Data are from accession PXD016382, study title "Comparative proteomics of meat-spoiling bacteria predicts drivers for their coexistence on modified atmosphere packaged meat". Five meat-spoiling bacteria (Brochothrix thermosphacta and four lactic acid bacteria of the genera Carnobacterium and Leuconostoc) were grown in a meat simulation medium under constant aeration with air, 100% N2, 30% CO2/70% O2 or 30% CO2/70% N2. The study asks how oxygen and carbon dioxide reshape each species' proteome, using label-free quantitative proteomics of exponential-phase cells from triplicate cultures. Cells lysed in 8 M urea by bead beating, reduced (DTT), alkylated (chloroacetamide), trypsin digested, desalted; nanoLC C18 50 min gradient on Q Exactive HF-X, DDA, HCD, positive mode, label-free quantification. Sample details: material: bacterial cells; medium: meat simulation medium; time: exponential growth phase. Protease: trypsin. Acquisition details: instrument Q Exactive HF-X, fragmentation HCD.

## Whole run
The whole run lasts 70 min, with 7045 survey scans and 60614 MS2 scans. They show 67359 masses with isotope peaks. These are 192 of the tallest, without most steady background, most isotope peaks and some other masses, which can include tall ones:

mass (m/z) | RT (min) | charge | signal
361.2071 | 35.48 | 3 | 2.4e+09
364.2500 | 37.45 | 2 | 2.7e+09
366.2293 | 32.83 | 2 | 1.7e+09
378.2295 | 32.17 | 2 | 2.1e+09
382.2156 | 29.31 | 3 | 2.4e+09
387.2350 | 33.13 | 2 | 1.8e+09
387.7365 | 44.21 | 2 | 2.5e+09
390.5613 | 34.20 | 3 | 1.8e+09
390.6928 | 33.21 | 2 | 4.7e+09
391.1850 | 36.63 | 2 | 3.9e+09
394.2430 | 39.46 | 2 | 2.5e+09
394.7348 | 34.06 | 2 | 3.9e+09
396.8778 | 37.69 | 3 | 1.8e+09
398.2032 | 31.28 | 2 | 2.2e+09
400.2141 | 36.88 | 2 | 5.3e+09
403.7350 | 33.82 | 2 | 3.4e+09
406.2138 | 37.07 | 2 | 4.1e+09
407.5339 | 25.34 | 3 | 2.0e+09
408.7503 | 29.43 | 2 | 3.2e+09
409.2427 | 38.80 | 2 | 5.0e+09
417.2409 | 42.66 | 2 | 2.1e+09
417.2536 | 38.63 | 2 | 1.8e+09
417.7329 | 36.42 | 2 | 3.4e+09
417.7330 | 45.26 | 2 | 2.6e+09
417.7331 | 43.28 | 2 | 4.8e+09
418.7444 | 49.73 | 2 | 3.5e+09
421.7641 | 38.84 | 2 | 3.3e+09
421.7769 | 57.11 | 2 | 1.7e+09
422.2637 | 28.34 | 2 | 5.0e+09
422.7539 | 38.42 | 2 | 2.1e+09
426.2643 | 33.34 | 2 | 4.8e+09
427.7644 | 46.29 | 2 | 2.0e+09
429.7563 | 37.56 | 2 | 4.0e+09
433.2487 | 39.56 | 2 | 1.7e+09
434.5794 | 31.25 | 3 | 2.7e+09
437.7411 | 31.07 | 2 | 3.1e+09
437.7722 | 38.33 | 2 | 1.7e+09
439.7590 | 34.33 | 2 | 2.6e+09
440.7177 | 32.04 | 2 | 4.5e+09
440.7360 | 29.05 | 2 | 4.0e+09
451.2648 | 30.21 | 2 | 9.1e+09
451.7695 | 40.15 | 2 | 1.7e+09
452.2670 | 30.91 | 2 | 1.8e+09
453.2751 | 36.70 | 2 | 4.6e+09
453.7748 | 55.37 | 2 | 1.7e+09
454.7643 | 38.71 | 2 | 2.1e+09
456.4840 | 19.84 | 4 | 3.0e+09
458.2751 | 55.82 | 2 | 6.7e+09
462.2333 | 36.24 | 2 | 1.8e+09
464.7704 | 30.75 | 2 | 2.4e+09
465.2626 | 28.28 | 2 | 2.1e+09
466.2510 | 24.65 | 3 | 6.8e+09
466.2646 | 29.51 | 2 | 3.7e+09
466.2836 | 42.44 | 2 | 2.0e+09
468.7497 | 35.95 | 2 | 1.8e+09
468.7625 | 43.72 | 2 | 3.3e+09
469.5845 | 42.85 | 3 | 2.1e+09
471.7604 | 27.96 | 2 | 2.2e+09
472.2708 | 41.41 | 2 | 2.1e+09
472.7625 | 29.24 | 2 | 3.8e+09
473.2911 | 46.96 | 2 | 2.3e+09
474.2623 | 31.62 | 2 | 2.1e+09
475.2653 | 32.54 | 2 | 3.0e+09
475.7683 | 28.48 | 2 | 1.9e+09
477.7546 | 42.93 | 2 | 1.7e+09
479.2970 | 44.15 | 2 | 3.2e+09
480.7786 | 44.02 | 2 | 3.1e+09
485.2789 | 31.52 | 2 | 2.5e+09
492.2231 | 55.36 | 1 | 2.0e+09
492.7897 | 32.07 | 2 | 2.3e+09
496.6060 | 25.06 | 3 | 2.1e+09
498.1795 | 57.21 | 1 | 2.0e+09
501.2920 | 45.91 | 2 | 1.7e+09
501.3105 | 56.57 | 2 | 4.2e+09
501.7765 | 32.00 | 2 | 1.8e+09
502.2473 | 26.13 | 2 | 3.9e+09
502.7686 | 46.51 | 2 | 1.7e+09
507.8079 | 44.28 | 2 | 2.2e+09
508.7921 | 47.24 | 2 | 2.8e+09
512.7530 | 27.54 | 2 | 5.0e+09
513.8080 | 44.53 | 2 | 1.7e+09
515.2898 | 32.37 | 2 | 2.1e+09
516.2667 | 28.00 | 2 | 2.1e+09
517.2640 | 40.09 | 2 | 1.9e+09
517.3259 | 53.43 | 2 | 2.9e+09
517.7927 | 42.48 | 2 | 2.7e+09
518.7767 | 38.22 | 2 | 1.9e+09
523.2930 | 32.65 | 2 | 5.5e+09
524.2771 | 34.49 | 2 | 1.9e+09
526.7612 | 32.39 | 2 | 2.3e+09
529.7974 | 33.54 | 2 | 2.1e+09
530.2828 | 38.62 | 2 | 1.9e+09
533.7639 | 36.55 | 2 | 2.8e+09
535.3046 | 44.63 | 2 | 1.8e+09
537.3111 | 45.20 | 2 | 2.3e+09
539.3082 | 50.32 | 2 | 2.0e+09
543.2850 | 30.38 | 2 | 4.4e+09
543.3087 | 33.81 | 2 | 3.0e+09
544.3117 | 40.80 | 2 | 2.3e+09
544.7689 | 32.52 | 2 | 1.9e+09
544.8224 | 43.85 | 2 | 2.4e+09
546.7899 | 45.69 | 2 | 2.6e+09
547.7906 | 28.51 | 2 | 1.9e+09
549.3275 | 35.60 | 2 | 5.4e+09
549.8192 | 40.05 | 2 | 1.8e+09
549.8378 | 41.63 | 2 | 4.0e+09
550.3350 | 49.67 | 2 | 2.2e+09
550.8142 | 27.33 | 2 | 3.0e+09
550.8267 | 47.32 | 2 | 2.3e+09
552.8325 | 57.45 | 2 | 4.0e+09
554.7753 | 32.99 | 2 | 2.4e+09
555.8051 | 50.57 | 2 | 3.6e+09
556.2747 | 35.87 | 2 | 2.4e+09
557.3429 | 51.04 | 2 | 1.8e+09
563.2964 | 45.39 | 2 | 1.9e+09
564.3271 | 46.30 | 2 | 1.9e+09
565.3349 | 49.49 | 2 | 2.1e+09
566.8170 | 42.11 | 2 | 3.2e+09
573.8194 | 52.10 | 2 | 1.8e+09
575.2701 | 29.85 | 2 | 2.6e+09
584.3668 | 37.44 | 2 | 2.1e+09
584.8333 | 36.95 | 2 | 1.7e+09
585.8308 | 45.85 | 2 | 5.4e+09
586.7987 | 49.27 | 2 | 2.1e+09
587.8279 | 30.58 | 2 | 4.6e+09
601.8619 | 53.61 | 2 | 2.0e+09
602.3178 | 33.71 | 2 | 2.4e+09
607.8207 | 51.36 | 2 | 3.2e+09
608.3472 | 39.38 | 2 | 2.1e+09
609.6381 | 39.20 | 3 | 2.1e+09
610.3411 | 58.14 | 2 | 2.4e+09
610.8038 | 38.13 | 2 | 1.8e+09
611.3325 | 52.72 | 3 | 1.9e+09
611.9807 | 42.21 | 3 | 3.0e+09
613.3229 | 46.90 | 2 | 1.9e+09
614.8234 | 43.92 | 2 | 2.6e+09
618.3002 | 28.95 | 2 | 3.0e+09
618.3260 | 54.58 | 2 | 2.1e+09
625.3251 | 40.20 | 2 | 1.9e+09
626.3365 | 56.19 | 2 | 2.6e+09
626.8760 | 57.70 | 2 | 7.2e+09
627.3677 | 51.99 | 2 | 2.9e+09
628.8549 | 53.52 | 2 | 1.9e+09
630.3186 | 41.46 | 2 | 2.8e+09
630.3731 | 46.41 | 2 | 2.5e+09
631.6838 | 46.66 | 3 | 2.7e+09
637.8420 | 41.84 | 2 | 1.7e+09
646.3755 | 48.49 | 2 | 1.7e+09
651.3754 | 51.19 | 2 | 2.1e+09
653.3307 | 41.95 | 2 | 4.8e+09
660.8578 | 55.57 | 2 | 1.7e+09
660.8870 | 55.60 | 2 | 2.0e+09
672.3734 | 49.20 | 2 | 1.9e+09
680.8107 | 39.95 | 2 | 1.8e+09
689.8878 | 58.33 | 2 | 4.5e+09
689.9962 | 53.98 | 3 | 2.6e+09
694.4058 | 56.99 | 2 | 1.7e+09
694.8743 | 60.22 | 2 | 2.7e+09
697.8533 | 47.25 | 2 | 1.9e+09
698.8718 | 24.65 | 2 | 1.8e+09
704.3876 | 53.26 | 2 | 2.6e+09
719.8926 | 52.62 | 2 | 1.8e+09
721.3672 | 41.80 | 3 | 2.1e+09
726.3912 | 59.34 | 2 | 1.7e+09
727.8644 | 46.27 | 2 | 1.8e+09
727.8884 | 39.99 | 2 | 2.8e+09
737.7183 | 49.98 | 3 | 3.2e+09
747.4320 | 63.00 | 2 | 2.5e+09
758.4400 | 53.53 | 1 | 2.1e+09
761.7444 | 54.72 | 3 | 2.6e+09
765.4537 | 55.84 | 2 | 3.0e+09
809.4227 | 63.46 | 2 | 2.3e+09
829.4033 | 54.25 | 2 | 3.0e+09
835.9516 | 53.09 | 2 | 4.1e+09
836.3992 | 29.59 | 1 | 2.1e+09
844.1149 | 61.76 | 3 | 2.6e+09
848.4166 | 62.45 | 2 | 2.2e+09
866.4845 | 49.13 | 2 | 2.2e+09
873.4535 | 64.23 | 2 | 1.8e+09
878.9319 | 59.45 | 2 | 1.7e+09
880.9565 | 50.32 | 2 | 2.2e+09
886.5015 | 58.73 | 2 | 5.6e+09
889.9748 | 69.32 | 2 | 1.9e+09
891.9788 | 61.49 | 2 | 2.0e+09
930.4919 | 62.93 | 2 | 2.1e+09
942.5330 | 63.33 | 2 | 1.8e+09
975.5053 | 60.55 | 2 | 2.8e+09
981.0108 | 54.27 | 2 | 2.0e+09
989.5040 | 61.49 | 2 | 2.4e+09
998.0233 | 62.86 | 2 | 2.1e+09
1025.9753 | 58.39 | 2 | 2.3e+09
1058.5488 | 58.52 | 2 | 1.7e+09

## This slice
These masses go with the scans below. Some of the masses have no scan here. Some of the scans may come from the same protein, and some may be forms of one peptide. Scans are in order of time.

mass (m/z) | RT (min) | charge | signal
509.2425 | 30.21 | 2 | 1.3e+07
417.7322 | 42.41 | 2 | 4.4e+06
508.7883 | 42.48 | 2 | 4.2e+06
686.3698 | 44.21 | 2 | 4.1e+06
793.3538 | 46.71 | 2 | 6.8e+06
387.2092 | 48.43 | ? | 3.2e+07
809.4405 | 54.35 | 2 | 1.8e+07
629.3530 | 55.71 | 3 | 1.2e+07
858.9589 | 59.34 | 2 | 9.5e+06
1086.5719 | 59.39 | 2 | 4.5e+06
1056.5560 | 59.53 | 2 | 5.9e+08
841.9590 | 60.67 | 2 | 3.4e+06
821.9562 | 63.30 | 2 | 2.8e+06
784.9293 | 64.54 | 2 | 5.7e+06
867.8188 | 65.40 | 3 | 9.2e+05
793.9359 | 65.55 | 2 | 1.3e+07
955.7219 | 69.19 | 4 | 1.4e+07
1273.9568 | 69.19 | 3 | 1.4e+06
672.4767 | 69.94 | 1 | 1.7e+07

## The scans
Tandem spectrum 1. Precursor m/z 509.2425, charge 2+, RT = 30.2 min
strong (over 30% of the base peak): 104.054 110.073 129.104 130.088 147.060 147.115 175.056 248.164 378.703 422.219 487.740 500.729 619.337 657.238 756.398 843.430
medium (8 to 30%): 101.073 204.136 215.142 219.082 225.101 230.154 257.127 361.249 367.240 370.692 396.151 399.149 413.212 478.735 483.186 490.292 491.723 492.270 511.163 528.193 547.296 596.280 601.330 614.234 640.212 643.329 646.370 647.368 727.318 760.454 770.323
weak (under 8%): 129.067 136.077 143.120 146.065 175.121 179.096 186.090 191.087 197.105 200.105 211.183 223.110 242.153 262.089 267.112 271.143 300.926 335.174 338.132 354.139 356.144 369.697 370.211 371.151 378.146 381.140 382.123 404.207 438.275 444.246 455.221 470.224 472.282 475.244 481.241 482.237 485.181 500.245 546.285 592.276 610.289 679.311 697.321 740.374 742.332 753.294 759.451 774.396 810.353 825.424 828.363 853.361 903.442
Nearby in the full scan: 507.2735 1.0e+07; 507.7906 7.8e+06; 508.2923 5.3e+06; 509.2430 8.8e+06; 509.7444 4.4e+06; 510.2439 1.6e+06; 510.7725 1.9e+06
Plausible peptides:
* [Carbamyl]-MSHEEITK (prob. 90%)
Identified fragments: y1 147.115 | y2 248.164 | y3 361.249 | y4 490.292 | y5 619.337 | y6 756.398 | y6 2+ 378.703 | y7 843.430 | y7 2+ 422.219 | b1 175.056 | b2 262.089 | b3 399.149 | b4 528.193 | b5 657.238 | b6 770.323 | y1-H2O 129.104 | y1-NH3 130.088 | y2-H2O 230.154 | y4-H2O 472.282 | y5-H2O 601.330 | y6-H2O 2+ 369.697 | y7-H2O 825.424 | y7-H2O 2+ 413.212 | b3-H2O 381.140 | b7-H2O 853.361 | a1 147.060 | a3 371.151 | a6 742.332 | p-NH3 2+ 500.729 | int(SH-CO) 197.105 | int(IT) 215.142 | int(SH) 225.101 | int(HE) 267.112 | int(SHEE) 483.186 | Imm-M 104.054 | Imm-H 110.073

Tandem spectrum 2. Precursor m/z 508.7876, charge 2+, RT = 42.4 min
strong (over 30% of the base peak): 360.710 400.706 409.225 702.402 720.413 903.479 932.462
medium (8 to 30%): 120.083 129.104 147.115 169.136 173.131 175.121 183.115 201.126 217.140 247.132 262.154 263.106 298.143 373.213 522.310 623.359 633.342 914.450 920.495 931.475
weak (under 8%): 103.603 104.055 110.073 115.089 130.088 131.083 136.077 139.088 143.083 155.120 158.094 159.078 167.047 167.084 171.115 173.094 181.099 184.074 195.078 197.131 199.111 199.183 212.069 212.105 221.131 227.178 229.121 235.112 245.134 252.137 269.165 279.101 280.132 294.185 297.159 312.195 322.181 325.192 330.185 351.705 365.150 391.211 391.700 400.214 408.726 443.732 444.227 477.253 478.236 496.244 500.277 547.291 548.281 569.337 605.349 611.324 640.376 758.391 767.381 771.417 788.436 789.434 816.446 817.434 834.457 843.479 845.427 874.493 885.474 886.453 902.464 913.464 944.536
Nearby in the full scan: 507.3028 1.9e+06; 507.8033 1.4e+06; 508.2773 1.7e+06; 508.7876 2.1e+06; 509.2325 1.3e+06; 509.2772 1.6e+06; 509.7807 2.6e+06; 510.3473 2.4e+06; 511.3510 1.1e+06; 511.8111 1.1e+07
Plausible peptides:
* IS[Dehydrated]NPTIFSR (prob. 80%)
* another sequence or form (prob. 20%)
Identified fragments: y1 175.121 | y2 262.154 | y3 409.225 | y4 522.310 | y5 623.359 | y6 720.413 | y6 2+ 360.710 | y7 834.457 | y8 903.479 | b2 183.115 | b3 297.159 | y1-NH3 158.094 | y3-H2O 391.211 | y5-H2O 605.349 | y6-H2O 702.402 | y6-H2O 2+ 351.705 | y7-H2O 816.446 | y7-NH3 817.434 | y7-H2O 2+ 408.726 | y8-H2O 885.474 | y8-NH3 886.453 | y8-NH3 2+ 443.732 | b3-NH3 280.132 | b5-H2O 477.253 | b5-NH3 478.236 | a2 155.120 | a3 269.165 | p-NH3 2+ 500.277 | int(PT-CO) 171.115 | int(PT-H2O) 181.099 | int(S[Dehydrated]N) 184.074 | int(PT) 199.111 | int(NP) 212.105 | int(FS) 235.112 | int(PTI-H2O) 294.185 | int(PTI) 312.195 | Imm-F 120.083

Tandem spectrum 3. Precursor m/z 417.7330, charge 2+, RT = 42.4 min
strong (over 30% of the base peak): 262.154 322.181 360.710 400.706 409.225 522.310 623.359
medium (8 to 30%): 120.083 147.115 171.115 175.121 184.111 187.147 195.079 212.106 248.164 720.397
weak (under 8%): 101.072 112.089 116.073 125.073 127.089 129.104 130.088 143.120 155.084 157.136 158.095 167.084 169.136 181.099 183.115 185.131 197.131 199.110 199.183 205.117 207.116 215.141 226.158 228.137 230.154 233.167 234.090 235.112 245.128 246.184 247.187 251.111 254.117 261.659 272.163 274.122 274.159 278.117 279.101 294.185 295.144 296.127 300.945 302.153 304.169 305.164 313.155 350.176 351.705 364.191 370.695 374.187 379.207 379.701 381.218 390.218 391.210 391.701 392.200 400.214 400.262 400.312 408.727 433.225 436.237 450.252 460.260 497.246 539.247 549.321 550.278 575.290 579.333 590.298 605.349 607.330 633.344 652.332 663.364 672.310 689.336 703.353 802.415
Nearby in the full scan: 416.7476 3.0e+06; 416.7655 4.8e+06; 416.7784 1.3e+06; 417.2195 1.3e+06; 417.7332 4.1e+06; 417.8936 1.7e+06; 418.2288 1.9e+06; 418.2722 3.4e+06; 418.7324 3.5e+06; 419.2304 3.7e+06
Plausible peptides:
* NPTIFSR (prob. 99%)
Identified fragments: y1 175.121 | y2 262.154 | y3 409.225 | y4 522.310 | y4 2+ 261.659 | y5 623.359 | y6 2+ 360.710 | b2 212.106 | b3 313.155 | y1-NH3 158.095 | y2-NH3 245.128 | y3-H2O 391.210 | y3-NH3 392.200 | y5-H2O 605.349 | y6-H2O 2+ 351.705 | b2-NH3 195.079 | b3-H2O 295.144 | b3-NH3 296.127 | a2 184.111 | p-H2O 2+ 408.727 | int(PT-CO) 171.115 | int(PT-H2O) 181.099 | int(TI-CO) 187.147 | int(TI-H2O) 197.131 | int(PT) 199.110 | int(FS-CO) 207.116 | int(TI) 215.141 | int(FS) 235.112 | Imm-R-NH3 112.089 | Imm-F 120.083

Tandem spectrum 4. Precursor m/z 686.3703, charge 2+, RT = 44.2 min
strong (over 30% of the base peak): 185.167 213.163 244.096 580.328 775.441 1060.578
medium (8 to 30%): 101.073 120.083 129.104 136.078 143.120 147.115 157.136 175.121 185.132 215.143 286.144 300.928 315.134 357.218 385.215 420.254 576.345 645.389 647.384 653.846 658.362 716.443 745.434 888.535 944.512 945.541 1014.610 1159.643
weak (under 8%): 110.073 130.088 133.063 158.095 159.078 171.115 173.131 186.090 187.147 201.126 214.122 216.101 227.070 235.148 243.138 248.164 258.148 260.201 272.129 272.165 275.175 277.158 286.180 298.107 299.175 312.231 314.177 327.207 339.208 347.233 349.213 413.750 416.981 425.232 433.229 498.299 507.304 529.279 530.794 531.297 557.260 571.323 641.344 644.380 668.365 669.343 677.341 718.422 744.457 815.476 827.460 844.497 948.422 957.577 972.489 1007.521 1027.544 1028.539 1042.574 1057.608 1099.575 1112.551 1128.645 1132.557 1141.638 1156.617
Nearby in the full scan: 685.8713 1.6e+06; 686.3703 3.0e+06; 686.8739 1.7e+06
Plausible peptides:
* DQAIEDIQAIQK (prob. 80%)
* another sequence or form (prob. 20%)
Identified fragments: y1 147.115 | y2 275.175 | y7 815.476 | y8 944.512 | y9 1057.608 | y10 1128.645 | b2 244.096 | b3 315.134 | b5 557.260 | y1-H2O 129.104 | y1-NH3 130.088 | y2-NH3 258.148 | b2-NH3 227.070 | b3-NH3 298.107 | a2 216.101 | Imm-Q 101.073

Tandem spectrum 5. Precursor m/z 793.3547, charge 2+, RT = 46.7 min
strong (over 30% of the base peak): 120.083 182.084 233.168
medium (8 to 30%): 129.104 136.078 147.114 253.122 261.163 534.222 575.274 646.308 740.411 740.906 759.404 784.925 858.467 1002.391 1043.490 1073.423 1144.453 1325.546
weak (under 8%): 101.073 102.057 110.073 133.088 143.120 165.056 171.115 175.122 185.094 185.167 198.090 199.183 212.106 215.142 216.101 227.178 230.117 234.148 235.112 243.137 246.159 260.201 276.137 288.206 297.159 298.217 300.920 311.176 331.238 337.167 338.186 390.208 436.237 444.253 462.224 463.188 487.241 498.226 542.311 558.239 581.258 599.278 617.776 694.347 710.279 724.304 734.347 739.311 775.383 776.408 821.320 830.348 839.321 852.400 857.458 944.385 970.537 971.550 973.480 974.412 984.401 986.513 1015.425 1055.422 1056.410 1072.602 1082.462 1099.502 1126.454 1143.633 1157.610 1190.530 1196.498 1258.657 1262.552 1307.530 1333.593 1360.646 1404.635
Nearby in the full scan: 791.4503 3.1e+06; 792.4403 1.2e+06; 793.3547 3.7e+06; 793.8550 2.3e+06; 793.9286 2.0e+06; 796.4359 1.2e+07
Plausible peptides:
* FIENDDIHDYAAY (prob. 99%)
Identified fragments: y1 182.084 | y2 253.122 | y6 739.311 | y7 852.400 | y9 1082.462 | y10 1196.498 | y11 1325.546 | b2 261.163 | b3 390.208 | b10 1262.552 | b11 1333.593 | b12 1404.635 | y2-H2O 235.112 | y11-H2O 1307.530 | a2 233.168 | int(IE-CO) 215.142 | int(IE) 243.137 | Imm-E 102.057 | Imm-H 110.073 | Imm-F 120.083 | Imm-Y 136.078

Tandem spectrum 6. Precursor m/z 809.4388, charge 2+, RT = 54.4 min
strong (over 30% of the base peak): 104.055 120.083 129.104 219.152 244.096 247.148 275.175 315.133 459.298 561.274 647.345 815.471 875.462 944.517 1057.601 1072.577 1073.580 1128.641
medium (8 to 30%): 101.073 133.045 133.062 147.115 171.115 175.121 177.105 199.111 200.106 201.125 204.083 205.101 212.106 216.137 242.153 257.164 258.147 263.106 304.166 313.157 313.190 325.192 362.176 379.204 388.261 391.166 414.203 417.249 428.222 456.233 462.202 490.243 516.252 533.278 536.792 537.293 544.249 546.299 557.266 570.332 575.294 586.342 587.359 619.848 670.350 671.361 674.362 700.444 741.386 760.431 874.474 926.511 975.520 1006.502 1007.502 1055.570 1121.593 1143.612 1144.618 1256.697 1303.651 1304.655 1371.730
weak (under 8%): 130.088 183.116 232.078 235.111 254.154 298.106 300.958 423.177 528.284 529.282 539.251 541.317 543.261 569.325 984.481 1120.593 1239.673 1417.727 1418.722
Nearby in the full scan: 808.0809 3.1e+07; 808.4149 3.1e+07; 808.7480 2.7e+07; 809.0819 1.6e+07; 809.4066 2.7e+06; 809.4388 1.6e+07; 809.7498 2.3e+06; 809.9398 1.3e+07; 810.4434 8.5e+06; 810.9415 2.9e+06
Plausible peptides:
* VFDQAIEDIQAIQK (prob. 99%)
Identified fragments: y1 147.115 | y2 275.175 | y3 388.261 | y4 459.298 | y5 587.359 | y6 700.444 | y7 815.471 | y8 944.517 | y9 1057.601 | y10 1128.641 | y11 1256.697 | y12 1371.730 | b2 247.148 | b3 362.176 | b5 561.274 | b6 674.362 | y1-H2O 129.104 | y1-NH3 130.088 | y2-H2O 257.164 | y2-NH3 258.147 | y5-NH3 570.332 | y8-H2O 926.511 | y11-NH3 1239.673 | y11-H2O 2+ 619.848 | b5-H2O 543.261 | b5-NH3 544.249 | a2 219.152 | a5 533.278 | int(QAI) 313.190 | int(DQA) 315.133 | int(FDQ) 391.166 | int(DQAI) 428.222 | int(FDQA) 462.202 | Imm-Q 101.073 | Imm-F 120.083

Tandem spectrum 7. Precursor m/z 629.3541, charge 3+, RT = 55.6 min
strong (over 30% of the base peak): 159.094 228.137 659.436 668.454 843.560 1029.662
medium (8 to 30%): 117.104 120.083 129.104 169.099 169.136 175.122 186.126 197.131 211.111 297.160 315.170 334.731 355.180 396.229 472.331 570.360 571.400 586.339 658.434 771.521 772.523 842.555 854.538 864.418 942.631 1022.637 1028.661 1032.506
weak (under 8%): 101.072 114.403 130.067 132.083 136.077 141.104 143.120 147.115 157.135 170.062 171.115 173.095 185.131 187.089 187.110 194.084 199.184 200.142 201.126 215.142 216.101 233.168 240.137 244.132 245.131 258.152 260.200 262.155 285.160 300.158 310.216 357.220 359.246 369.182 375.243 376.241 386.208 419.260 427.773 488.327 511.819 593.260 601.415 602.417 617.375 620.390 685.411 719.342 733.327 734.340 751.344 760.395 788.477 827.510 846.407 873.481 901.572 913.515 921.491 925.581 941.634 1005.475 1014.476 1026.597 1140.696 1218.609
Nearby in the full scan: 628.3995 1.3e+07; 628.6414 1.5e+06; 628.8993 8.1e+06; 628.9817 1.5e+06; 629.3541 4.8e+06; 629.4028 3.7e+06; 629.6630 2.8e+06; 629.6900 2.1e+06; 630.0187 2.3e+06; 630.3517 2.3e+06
Plausible peptides:
* GKYEDGTIPAWPVIIAR (prob. 95%)
Identified fragments: y1 175.122 | y3 359.246 | y4 472.331 | y5 571.400 | y6 668.454 | y6 2+ 334.731 | y7 854.538 | y7 2+ 427.773 | y8 925.581 | y9 1022.637 | y9 2+ 511.819 | b2 186.126 | b5 593.260 | b7 751.344 | b8 864.418 | b10 1032.506 | b11 1218.609 | y7-NH3 2+ 419.260 | b2-NH3 169.099 | b7-H2O 733.327 | b8-H2O 846.407 | int(PVI) 310.216 | int(PAW) 355.180 | Imm-Y 136.077 | Imm-W 159.094

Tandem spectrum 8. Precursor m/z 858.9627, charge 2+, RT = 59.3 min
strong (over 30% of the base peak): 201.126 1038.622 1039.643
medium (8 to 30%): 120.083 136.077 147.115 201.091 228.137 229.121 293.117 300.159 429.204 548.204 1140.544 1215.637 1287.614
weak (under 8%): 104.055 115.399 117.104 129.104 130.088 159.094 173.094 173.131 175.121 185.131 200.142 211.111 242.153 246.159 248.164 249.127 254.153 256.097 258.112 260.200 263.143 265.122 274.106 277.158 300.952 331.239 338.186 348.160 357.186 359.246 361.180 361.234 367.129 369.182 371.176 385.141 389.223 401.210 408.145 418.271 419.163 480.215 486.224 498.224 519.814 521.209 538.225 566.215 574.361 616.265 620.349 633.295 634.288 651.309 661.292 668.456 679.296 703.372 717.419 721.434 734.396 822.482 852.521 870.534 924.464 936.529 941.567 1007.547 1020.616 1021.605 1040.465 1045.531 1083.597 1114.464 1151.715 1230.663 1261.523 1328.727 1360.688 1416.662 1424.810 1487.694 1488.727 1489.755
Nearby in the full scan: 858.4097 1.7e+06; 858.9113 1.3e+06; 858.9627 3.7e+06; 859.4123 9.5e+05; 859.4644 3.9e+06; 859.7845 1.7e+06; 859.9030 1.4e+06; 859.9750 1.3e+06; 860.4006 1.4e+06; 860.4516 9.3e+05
Compared with scan 7, the neutral mass is about 169.13 Da lighter. Recurring here: scan 7's y1, y3 and y6.
Plausible peptides:
* YEDGTIPAW[Oxidation]PVIIAR (prob. 75%)
* another sequence or form (prob. 25%)
Identified fragments: y1 175.121 | y2 246.159 | y3 359.246 | y6 668.456 | y7 870.534 | y8 941.567 | y9 1038.622 | y9 2+ 519.814 | y10 1151.715 | y13 1424.810 | b2 293.117 | b3 408.145 | b5 566.215 | b6 679.296 | b5-H2O 548.204 | b6-H2O 661.292 | a2 265.122 | a5 538.225 | a6 651.309 | int(DGT-H2O) 256.097 | int(DGT) 274.106 | int(PAW[Oxidation]) 371.176 | Imm-Y 136.077 | Imm-W 159.094

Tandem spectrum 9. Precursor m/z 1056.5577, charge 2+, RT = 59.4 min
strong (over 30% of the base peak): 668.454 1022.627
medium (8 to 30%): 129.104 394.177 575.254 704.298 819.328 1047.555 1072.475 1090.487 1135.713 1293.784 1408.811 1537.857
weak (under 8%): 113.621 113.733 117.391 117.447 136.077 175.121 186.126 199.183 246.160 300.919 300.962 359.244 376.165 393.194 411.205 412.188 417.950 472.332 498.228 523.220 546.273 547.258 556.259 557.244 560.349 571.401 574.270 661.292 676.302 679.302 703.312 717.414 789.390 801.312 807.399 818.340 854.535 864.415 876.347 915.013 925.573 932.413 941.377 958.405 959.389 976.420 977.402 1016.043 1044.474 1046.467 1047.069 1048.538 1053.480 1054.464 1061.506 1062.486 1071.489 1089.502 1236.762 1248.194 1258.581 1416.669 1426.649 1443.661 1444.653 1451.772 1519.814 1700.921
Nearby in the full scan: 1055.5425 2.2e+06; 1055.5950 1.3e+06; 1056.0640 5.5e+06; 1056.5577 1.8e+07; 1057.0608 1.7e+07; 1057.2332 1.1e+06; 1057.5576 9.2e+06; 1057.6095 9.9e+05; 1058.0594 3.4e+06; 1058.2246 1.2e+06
Against scan 7, the neutral mass is about 226.06 Da heavier. Recurring here: that scan's y1, y3, y4, y5, y6, y7, y8 and y9. Shifted by that mass: that scan's b2 to 412.188 (b4 here), b5 to 819.328 (b7 here), b7 to 977.402 (b9 here), b8 to 1090.487 (b10 here), b10 to 1258.581 (b12 here).
Plausible peptides:
* EN[Ammonia-loss]GKYEDGTIPAWPVIIAR (prob. 70%)
* another sequence or form (prob. 30%)
Identified fragments: y1 175.121 | y2 246.160 | y3 359.244 | y4 472.332 | y5 571.401 | y6 668.454 | y7 854.535 | y8 925.573 | y9 1022.627 | y10 1135.713 | y11 1236.762 | y12 1293.784 | y13 1408.811 | y14 1537.857 | y15 1700.921 | y16 2+ 915.013 | b4 412.188 | b5 575.254 | b6 704.298 | b7 819.328 | b8 876.347 | b9 977.402 | b10 1090.487 | b12 1258.581 | b13 1444.653 | b4-H2O 394.177 | b5-H2O 557.244 | b7-H2O 801.312 | b9-H2O 959.389 | b10-H2O 1072.475 | b13-H2O 1426.649 | a5 547.258 | a6 676.302 | a10 1062.486 | a13 1416.669 | p-H2O 2+ 1047.555 | int(GK) 186.126 | Imm-Y 136.077

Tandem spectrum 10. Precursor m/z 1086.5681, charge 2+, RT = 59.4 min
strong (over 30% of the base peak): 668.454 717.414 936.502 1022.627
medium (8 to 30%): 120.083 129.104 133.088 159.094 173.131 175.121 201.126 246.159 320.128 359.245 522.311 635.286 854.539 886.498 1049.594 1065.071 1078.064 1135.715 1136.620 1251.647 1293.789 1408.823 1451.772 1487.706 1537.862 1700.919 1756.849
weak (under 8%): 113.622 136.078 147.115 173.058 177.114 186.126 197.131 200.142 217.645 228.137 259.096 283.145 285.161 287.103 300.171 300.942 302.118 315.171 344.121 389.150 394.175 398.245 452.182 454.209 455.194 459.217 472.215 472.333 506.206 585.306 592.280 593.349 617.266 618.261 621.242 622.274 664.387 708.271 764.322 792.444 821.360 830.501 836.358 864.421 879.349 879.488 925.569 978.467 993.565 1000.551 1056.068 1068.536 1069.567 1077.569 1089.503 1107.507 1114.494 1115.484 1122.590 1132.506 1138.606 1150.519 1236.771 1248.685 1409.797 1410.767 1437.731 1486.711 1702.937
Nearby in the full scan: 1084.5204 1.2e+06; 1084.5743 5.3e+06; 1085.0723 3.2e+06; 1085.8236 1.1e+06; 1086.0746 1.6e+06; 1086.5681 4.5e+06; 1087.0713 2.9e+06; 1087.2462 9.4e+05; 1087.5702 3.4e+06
Compared with scan 7, the neutral mass is about 286.08 Da heavier. The peaks in common include scan 7's y1, y3, y4, y6, y7, y8 and y9. Shifted by that mass: scan 7's b2 to 472.215 (b4 here), b5 to 879.349 (b7 here), b8 to 1150.519 (b10 here).
Plausible peptides:
* [Carbamyl]-ENGKYEDGTIPAWPVIIAR (prob. 90%)
Identified fragments: y1 175.121 | y2 246.159 | y3 359.245 | y4 472.333 | y6 668.454 | y7 854.539 | y8 925.569 | y9 1022.627 | y10 1135.715 | y11 1236.771 | y12 1293.789 | y13 1408.823 | y14 1537.862 | y15 1700.919 | y18 2+ 1000.551 | b1 173.058 | b2 287.103 | b3 344.121 | b4 472.215 | b5 635.286 | b6 764.322 | b7 879.349 | b10 1150.519 | b4-H2O 454.209 | b4-NH3 455.194 | b5-H2O 617.266 | b5-NH3 618.261 | b10-H2O 1132.506 | p-H2O 2+ 1077.569 | p-NH3 2+ 1078.064 | int(GK) 186.126 | int(PV) 197.131 | int(NGK) 300.171 | int(PAWPVI) 664.387 | Imm-Y 136.078 | Imm-W 159.094

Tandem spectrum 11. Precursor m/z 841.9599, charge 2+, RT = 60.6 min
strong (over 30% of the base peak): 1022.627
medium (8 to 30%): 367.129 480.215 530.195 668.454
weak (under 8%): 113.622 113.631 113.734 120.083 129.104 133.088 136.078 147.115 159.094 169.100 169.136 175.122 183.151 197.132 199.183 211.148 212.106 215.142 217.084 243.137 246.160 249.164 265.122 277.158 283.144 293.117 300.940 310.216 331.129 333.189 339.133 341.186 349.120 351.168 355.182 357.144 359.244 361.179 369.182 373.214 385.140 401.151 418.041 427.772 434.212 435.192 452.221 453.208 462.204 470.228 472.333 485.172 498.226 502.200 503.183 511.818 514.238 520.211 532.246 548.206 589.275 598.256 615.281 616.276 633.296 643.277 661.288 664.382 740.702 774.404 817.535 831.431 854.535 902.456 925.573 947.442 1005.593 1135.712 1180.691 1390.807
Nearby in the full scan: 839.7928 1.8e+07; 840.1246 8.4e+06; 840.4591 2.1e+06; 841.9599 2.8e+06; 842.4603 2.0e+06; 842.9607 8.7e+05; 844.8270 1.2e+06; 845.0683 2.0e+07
Plausible peptides:
* YEDGT[Dehydrated]IPAWPVIIAR (prob. 45%)
* YED[Dehydrated]GTIPAWPVIIAR (prob. 45%)
Identified fragments (top candidate): y1 175.122 | y2 246.160 | y3 359.244 | y4 472.333 | y6 668.454 | y7 854.535 | y7 2+ 427.772 | y8 925.573 | y9 1022.627 | y9 2+ 511.818 | y10 1135.712 | y13 1390.807 | b2 293.117 | b5 548.206 | b6 661.288 | y9-NH3 1005.593 | b5-H2O 530.195 | b6-H2O 643.277 | a2 265.122 | a5 520.211 | a6 633.296 | int(PA) 169.100 | int(T[Dehydrated]I-CO) 169.136 | int(IP-CO) 183.151 | int(T[Dehydrated]I) 197.132 | int(IP) 211.148 | int(PVI) 310.216 | int(PAW) 355.182 | int(DGT[Dehydrated]I) 369.182 | int(EDGT[Dehydrated]) 385.140 | Imm-Y 136.078 | Imm-W 159.094

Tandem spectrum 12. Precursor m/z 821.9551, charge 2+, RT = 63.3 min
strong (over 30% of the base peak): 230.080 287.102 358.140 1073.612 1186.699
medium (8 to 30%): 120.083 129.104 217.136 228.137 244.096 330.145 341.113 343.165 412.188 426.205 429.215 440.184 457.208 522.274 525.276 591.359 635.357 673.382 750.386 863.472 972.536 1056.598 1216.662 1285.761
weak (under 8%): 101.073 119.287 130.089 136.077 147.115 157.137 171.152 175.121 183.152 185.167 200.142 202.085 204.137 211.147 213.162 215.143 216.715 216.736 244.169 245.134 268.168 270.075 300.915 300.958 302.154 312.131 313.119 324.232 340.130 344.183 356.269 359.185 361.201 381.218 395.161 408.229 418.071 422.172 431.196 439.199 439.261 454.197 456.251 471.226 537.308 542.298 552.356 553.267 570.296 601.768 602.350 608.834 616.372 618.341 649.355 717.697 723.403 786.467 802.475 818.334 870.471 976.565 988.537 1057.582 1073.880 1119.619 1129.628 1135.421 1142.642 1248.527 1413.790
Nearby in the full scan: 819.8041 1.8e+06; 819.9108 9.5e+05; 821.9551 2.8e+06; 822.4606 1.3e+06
Plausible peptides: no peptide assigned

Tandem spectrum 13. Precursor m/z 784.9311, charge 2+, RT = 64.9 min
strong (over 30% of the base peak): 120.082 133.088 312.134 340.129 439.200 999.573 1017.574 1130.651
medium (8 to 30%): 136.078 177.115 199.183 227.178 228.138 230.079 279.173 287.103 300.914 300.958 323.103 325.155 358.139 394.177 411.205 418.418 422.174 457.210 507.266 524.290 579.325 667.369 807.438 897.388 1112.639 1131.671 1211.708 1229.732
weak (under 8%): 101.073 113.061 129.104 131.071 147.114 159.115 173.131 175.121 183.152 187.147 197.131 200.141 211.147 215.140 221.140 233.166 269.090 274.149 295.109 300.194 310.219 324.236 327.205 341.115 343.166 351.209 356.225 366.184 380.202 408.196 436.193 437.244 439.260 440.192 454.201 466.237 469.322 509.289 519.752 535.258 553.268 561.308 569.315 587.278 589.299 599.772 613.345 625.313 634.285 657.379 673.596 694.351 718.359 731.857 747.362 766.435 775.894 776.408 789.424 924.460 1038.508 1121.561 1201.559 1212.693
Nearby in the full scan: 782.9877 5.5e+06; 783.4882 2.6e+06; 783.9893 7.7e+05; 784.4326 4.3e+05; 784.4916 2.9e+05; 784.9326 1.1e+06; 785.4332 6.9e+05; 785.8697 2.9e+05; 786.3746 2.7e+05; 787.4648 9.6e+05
Plausible peptides:
* NDGAVLPILDLN[Ammonia-loss]GFK (prob. 70%)
* another sequence or form (prob. 30%)
Identified fragments: y1 147.114 | y3 351.209 | y5 561.308 | y7 789.424 | y9 999.573 | y10 1112.639 | y11 1211.708 | b2 230.079 | b3 287.103 | b4 358.139 | b5 457.210 | y1-H2O 129.104 | b3-H2O 269.090 | b4-H2O 340.129 | b4-NH3 341.115 | b5-H2O 439.200 | b6-NH3 553.268 | p-NH3 2+ 776.408 | int(GAV) 228.138 | int(DGAV) 343.166 | int(PILD) 439.260 | Imm-F 120.082

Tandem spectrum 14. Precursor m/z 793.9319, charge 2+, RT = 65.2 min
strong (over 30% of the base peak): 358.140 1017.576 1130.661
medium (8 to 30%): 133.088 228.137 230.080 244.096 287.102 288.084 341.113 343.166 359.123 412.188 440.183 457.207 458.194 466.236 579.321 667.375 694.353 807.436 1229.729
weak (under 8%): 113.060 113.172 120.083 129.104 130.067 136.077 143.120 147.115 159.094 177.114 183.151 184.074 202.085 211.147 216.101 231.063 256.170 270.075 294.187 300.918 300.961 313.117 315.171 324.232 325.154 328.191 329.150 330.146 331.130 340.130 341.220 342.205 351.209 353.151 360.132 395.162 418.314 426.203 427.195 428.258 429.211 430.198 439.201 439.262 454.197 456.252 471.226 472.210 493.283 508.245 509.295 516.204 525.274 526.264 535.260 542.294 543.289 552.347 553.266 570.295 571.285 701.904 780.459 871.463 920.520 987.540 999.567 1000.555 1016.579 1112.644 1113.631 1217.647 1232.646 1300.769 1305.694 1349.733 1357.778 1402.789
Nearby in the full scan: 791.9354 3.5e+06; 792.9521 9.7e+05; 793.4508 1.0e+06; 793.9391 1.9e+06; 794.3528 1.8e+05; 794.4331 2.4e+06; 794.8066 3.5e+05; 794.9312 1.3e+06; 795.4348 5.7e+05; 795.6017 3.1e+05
Plausible peptides:
* NDGAVLPILDLN[Deamidated]GFK (prob. 99%)
Identified fragments: y1 147.115 | y2 294.187 | y3 351.209 | y4 466.236 | y5 579.321 | y6 694.353 | y7 807.436 | y8 920.520 | y9 1017.576 | y9 2+ 509.295 | y10 1130.661 | y11 1229.729 | y12 1300.769 | b2 230.080 | b3 287.102 | b4 358.140 | b5 457.207 | b6 570.295 | y1-H2O 129.104 | y9-H2O 999.567 | y9-NH3 1000.555 | y10-H2O 1112.644 | y10-NH3 1113.631 | b3-NH3 270.075 | b4-H2O 340.130 | b4-NH3 341.113 | b5-H2O 439.201 | b5-NH3 440.183 | b6-NH3 553.266 | a2 202.085 | a4 330.146 | int(LP-CO) 183.151 | int(LP) 211.147 | int(GAV) 228.137 | int(DGA) 244.096 | int(LPI) 324.232 | int(ILD) 342.205 | int(DGAV) 343.166 | int(PILD) 439.262 | int(PILDL) 552.347 | int(PILDLN[Deamidated]) 667.375 | Imm-F 120.083

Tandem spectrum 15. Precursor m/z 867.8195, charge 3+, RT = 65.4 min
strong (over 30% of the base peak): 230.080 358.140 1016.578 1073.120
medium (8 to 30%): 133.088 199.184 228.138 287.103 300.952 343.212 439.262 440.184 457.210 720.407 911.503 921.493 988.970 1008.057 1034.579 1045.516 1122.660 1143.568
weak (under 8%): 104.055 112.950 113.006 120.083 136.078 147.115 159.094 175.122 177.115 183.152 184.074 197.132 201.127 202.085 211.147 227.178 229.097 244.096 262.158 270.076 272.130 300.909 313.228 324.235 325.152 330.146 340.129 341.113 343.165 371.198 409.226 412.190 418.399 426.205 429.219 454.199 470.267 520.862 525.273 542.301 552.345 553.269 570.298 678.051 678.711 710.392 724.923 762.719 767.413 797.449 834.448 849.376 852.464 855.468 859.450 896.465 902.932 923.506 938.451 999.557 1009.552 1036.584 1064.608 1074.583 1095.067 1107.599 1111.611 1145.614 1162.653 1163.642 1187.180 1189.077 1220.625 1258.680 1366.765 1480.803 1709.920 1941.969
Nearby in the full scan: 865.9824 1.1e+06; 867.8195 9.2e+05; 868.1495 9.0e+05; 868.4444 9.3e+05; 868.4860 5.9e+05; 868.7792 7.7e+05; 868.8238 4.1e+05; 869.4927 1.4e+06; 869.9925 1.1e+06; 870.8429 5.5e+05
Compared with scan 3, this peptide measures about 1766.99 Da heavier. Shared peaks include that scan's y1, y2 and y3.
Plausible peptides:
* NDGAVLPILDLNGFKISNPTIFSR (prob. 99%)
Identified fragments: y1 175.122 | y2 262.158 | y3 409.226 | y6 720.407 | y7 834.448 | y8 921.493 | y9 1034.579 | y10 1162.653 | y12 1366.765 | y13 1480.803 | y14 2+ 797.449 | y16 2+ 911.503 | y18 2+ 1016.578 | y19 2+ 1073.120 | y20 2+ 1122.660 | b2 230.080 | b3 287.103 | b4 358.140 | b5 457.210 | b6 570.298 | y18-NH3 2+ 1008.057 | y19-NH3 2+ 1064.608 | b3-NH3 270.076 | b4-H2O 340.129 | b4-NH3 341.113 | b5-NH3 440.184 | b6-NH3 553.269 | a2 202.085 | a4 330.146 | a6 542.301 | int(LP-CO) 183.152 | int(IL-CO) 199.184 | int(IS) 201.127 | int(LP) 211.147 | int(IL) 227.178 | int(LN) 228.138 | int(DGA) 244.096 | int(LPI) 324.235 | int(DLN) 343.165 | int(PILD) 439.262 | int(PILDL) 552.345 | Imm-F 120.083

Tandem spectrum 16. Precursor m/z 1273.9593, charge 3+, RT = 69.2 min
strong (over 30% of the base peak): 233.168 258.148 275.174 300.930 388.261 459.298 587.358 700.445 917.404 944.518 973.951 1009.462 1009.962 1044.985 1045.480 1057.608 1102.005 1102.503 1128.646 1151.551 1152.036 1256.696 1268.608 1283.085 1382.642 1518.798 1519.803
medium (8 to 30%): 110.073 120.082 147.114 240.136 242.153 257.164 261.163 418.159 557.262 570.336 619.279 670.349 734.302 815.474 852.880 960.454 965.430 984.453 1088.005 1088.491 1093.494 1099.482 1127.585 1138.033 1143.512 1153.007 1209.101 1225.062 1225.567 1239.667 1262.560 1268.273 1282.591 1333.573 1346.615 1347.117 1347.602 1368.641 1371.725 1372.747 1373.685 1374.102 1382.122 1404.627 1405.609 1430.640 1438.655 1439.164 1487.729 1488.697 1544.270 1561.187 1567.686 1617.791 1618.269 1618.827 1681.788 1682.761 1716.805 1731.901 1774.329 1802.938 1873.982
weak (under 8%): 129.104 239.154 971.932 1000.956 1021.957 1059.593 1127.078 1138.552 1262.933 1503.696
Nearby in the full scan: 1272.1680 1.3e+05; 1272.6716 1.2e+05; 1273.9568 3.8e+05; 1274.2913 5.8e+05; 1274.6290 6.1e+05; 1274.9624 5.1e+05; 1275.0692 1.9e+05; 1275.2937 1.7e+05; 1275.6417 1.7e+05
Against scan 6, this peptide measures about 2201.99 Da heavier. The peaks in common include scan 6's y5, y6, y7, y8, y9, y10, y11 and y12.
Plausible peptides:
* FIENDDIHDYAAYHELAANVFDQAIEDIQAIQK (prob. 99%)
Identified fragments: y1 147.114 | y2 275.174 | y3 388.261 | y4 459.298 | y5 587.358 | y6 700.445 | y7 815.474 | y8 944.518 | y9 1057.608 | y10 1128.646 | y11 1256.696 | y12 1371.725 | y13 1518.798 | y15 1731.901 | y16 1802.938 | y17 1873.982 | y20 2+ 1127.078 | b2 261.163 | b5 619.279 | b6 734.302 | b8 984.453 | b9 1099.482 | b10 1262.560 | b11 1333.573 | b12 1404.627 | b13 1567.686 | b14 2+ 852.880 | b15 2+ 917.404 | b16 2+ 973.951 | b17 2+ 1009.462 | b18 2+ 1044.985 | b19 2+ 1102.005 | b20 2+ 1151.551 | b21 2+ 1225.062 | b22 2+ 1282.591 | b23 2+ 1346.615 | b24 2+ 1382.122 | b25 2+ 1438.655 | b30 2+ 1716.805 | y1-H2O 129.104 | y2-H2O 257.164 | y2-NH3 258.148 | y5-NH3 570.336 | y11-NH3 1239.667 | b16-NH3 2+ 965.430 | b17-NH3 2+ 1000.956 | b19-NH3 2+ 1093.494 | a2 233.168 | p-NH3 3+ 1268.273 | int(IQ) 242.153 | Imm-H 110.073 | Imm-F 120.082 | b17 2+ M+1 1009.962 | b18 2+ M+1 1045.480 | b19 2+ M+1 1102.503 | y20 2+ M+1 1127.585 | b21 2+ M+1 1225.567 | p-NH3 3+ M+1 1268.608 | b22 2+ M+1 1283.085 | b23 2+ M+1 1347.117 | b25 2+ M+1 1439.164 | y13 M+1 1519.803

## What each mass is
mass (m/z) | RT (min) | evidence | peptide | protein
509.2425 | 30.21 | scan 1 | [Carbamyl]-MSHEEITK | Phosphoketolase family protein (A0A9Q3SWF7)
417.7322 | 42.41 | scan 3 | NPTIFSR | Phosphoketolase family protein (A0A9Q3SWF7)
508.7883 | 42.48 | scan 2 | IS[Dehydrated]NPTIFSR (uncertain) | Phosphoketolase family protein (A0A9Q3SWF7), if the peptide is right
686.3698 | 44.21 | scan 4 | DQAIEDIQAIQK (uncertain) | Phosphoketolase family protein (A0A9Q3SWF7), if the peptide is right
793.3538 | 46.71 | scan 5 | FIENDDIHDYAAY | Phosphoketolase family protein (A0A9Q3SWF7)
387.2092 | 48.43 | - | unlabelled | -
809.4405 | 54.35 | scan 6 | VFDQAIEDIQAIQK | Phosphoketolase family protein (A0A9Q3SWF7)
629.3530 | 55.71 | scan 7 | GKYEDGTIPAWPVIIAR | Phosphoketolase family protein (A0A9Q3SWF7)
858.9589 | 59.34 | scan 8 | YEDGTIPAW[Oxidation]PVIIAR (uncertain) | Phosphoketolase family protein (A0A9Q3SWF7), if the peptide is right
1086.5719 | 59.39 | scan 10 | [Carbamyl]-ENGKYEDGTIPAWPVIIAR | Phosphoketolase family protein (A0A9Q3SWF7)
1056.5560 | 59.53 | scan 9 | EN[Ammonia-loss]GKYEDGTIPAWPVIIAR (uncertain) | Phosphoketolase family protein (A0A9Q3SWF7), if the peptide is right
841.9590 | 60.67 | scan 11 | YEDGT[Dehydrated]IPAWPVIIAR (site uncertain) | Phosphoketolase family protein (A0A9Q3SWF7)
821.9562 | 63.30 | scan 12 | unlabelled | -
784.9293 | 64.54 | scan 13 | NDGAVLPILDLN[Ammonia-loss]GFK (uncertain) | Phosphoketolase family protein (A0A9Q3SWF7), if the peptide is right
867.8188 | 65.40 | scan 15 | NDGAVLPILDLNGFKISNPTIFSR | Phosphoketolase family protein (A0A9Q3SWF7)
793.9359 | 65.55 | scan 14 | NDGAVLPILDLN[Deamidated]GFK | Phosphoketolase family protein (A0A9Q3SWF7)
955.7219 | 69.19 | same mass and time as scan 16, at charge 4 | FIENDDIHDYAAYHELAANVFDQAIEDIQAIQK | Phosphoketolase family protein (A0A9Q3SWF7)
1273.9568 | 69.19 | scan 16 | FIENDDIHDYAAYHELAANVFDQAIEDIQAIQK | Phosphoketolase family protein (A0A9Q3SWF7)
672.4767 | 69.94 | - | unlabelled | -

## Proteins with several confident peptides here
- Scans 1, 3, 5, 6, 7, 10, 11, 14, 15 and 16: 10 peptides of Phosphoketolase family protein (C122C_1576, A0A9Q3SWF7). These scans cover residues 195-226, 237-269 and 273-291 of its 817 residues. Scans 2, 4, 8, 9 and 13 may belong here too.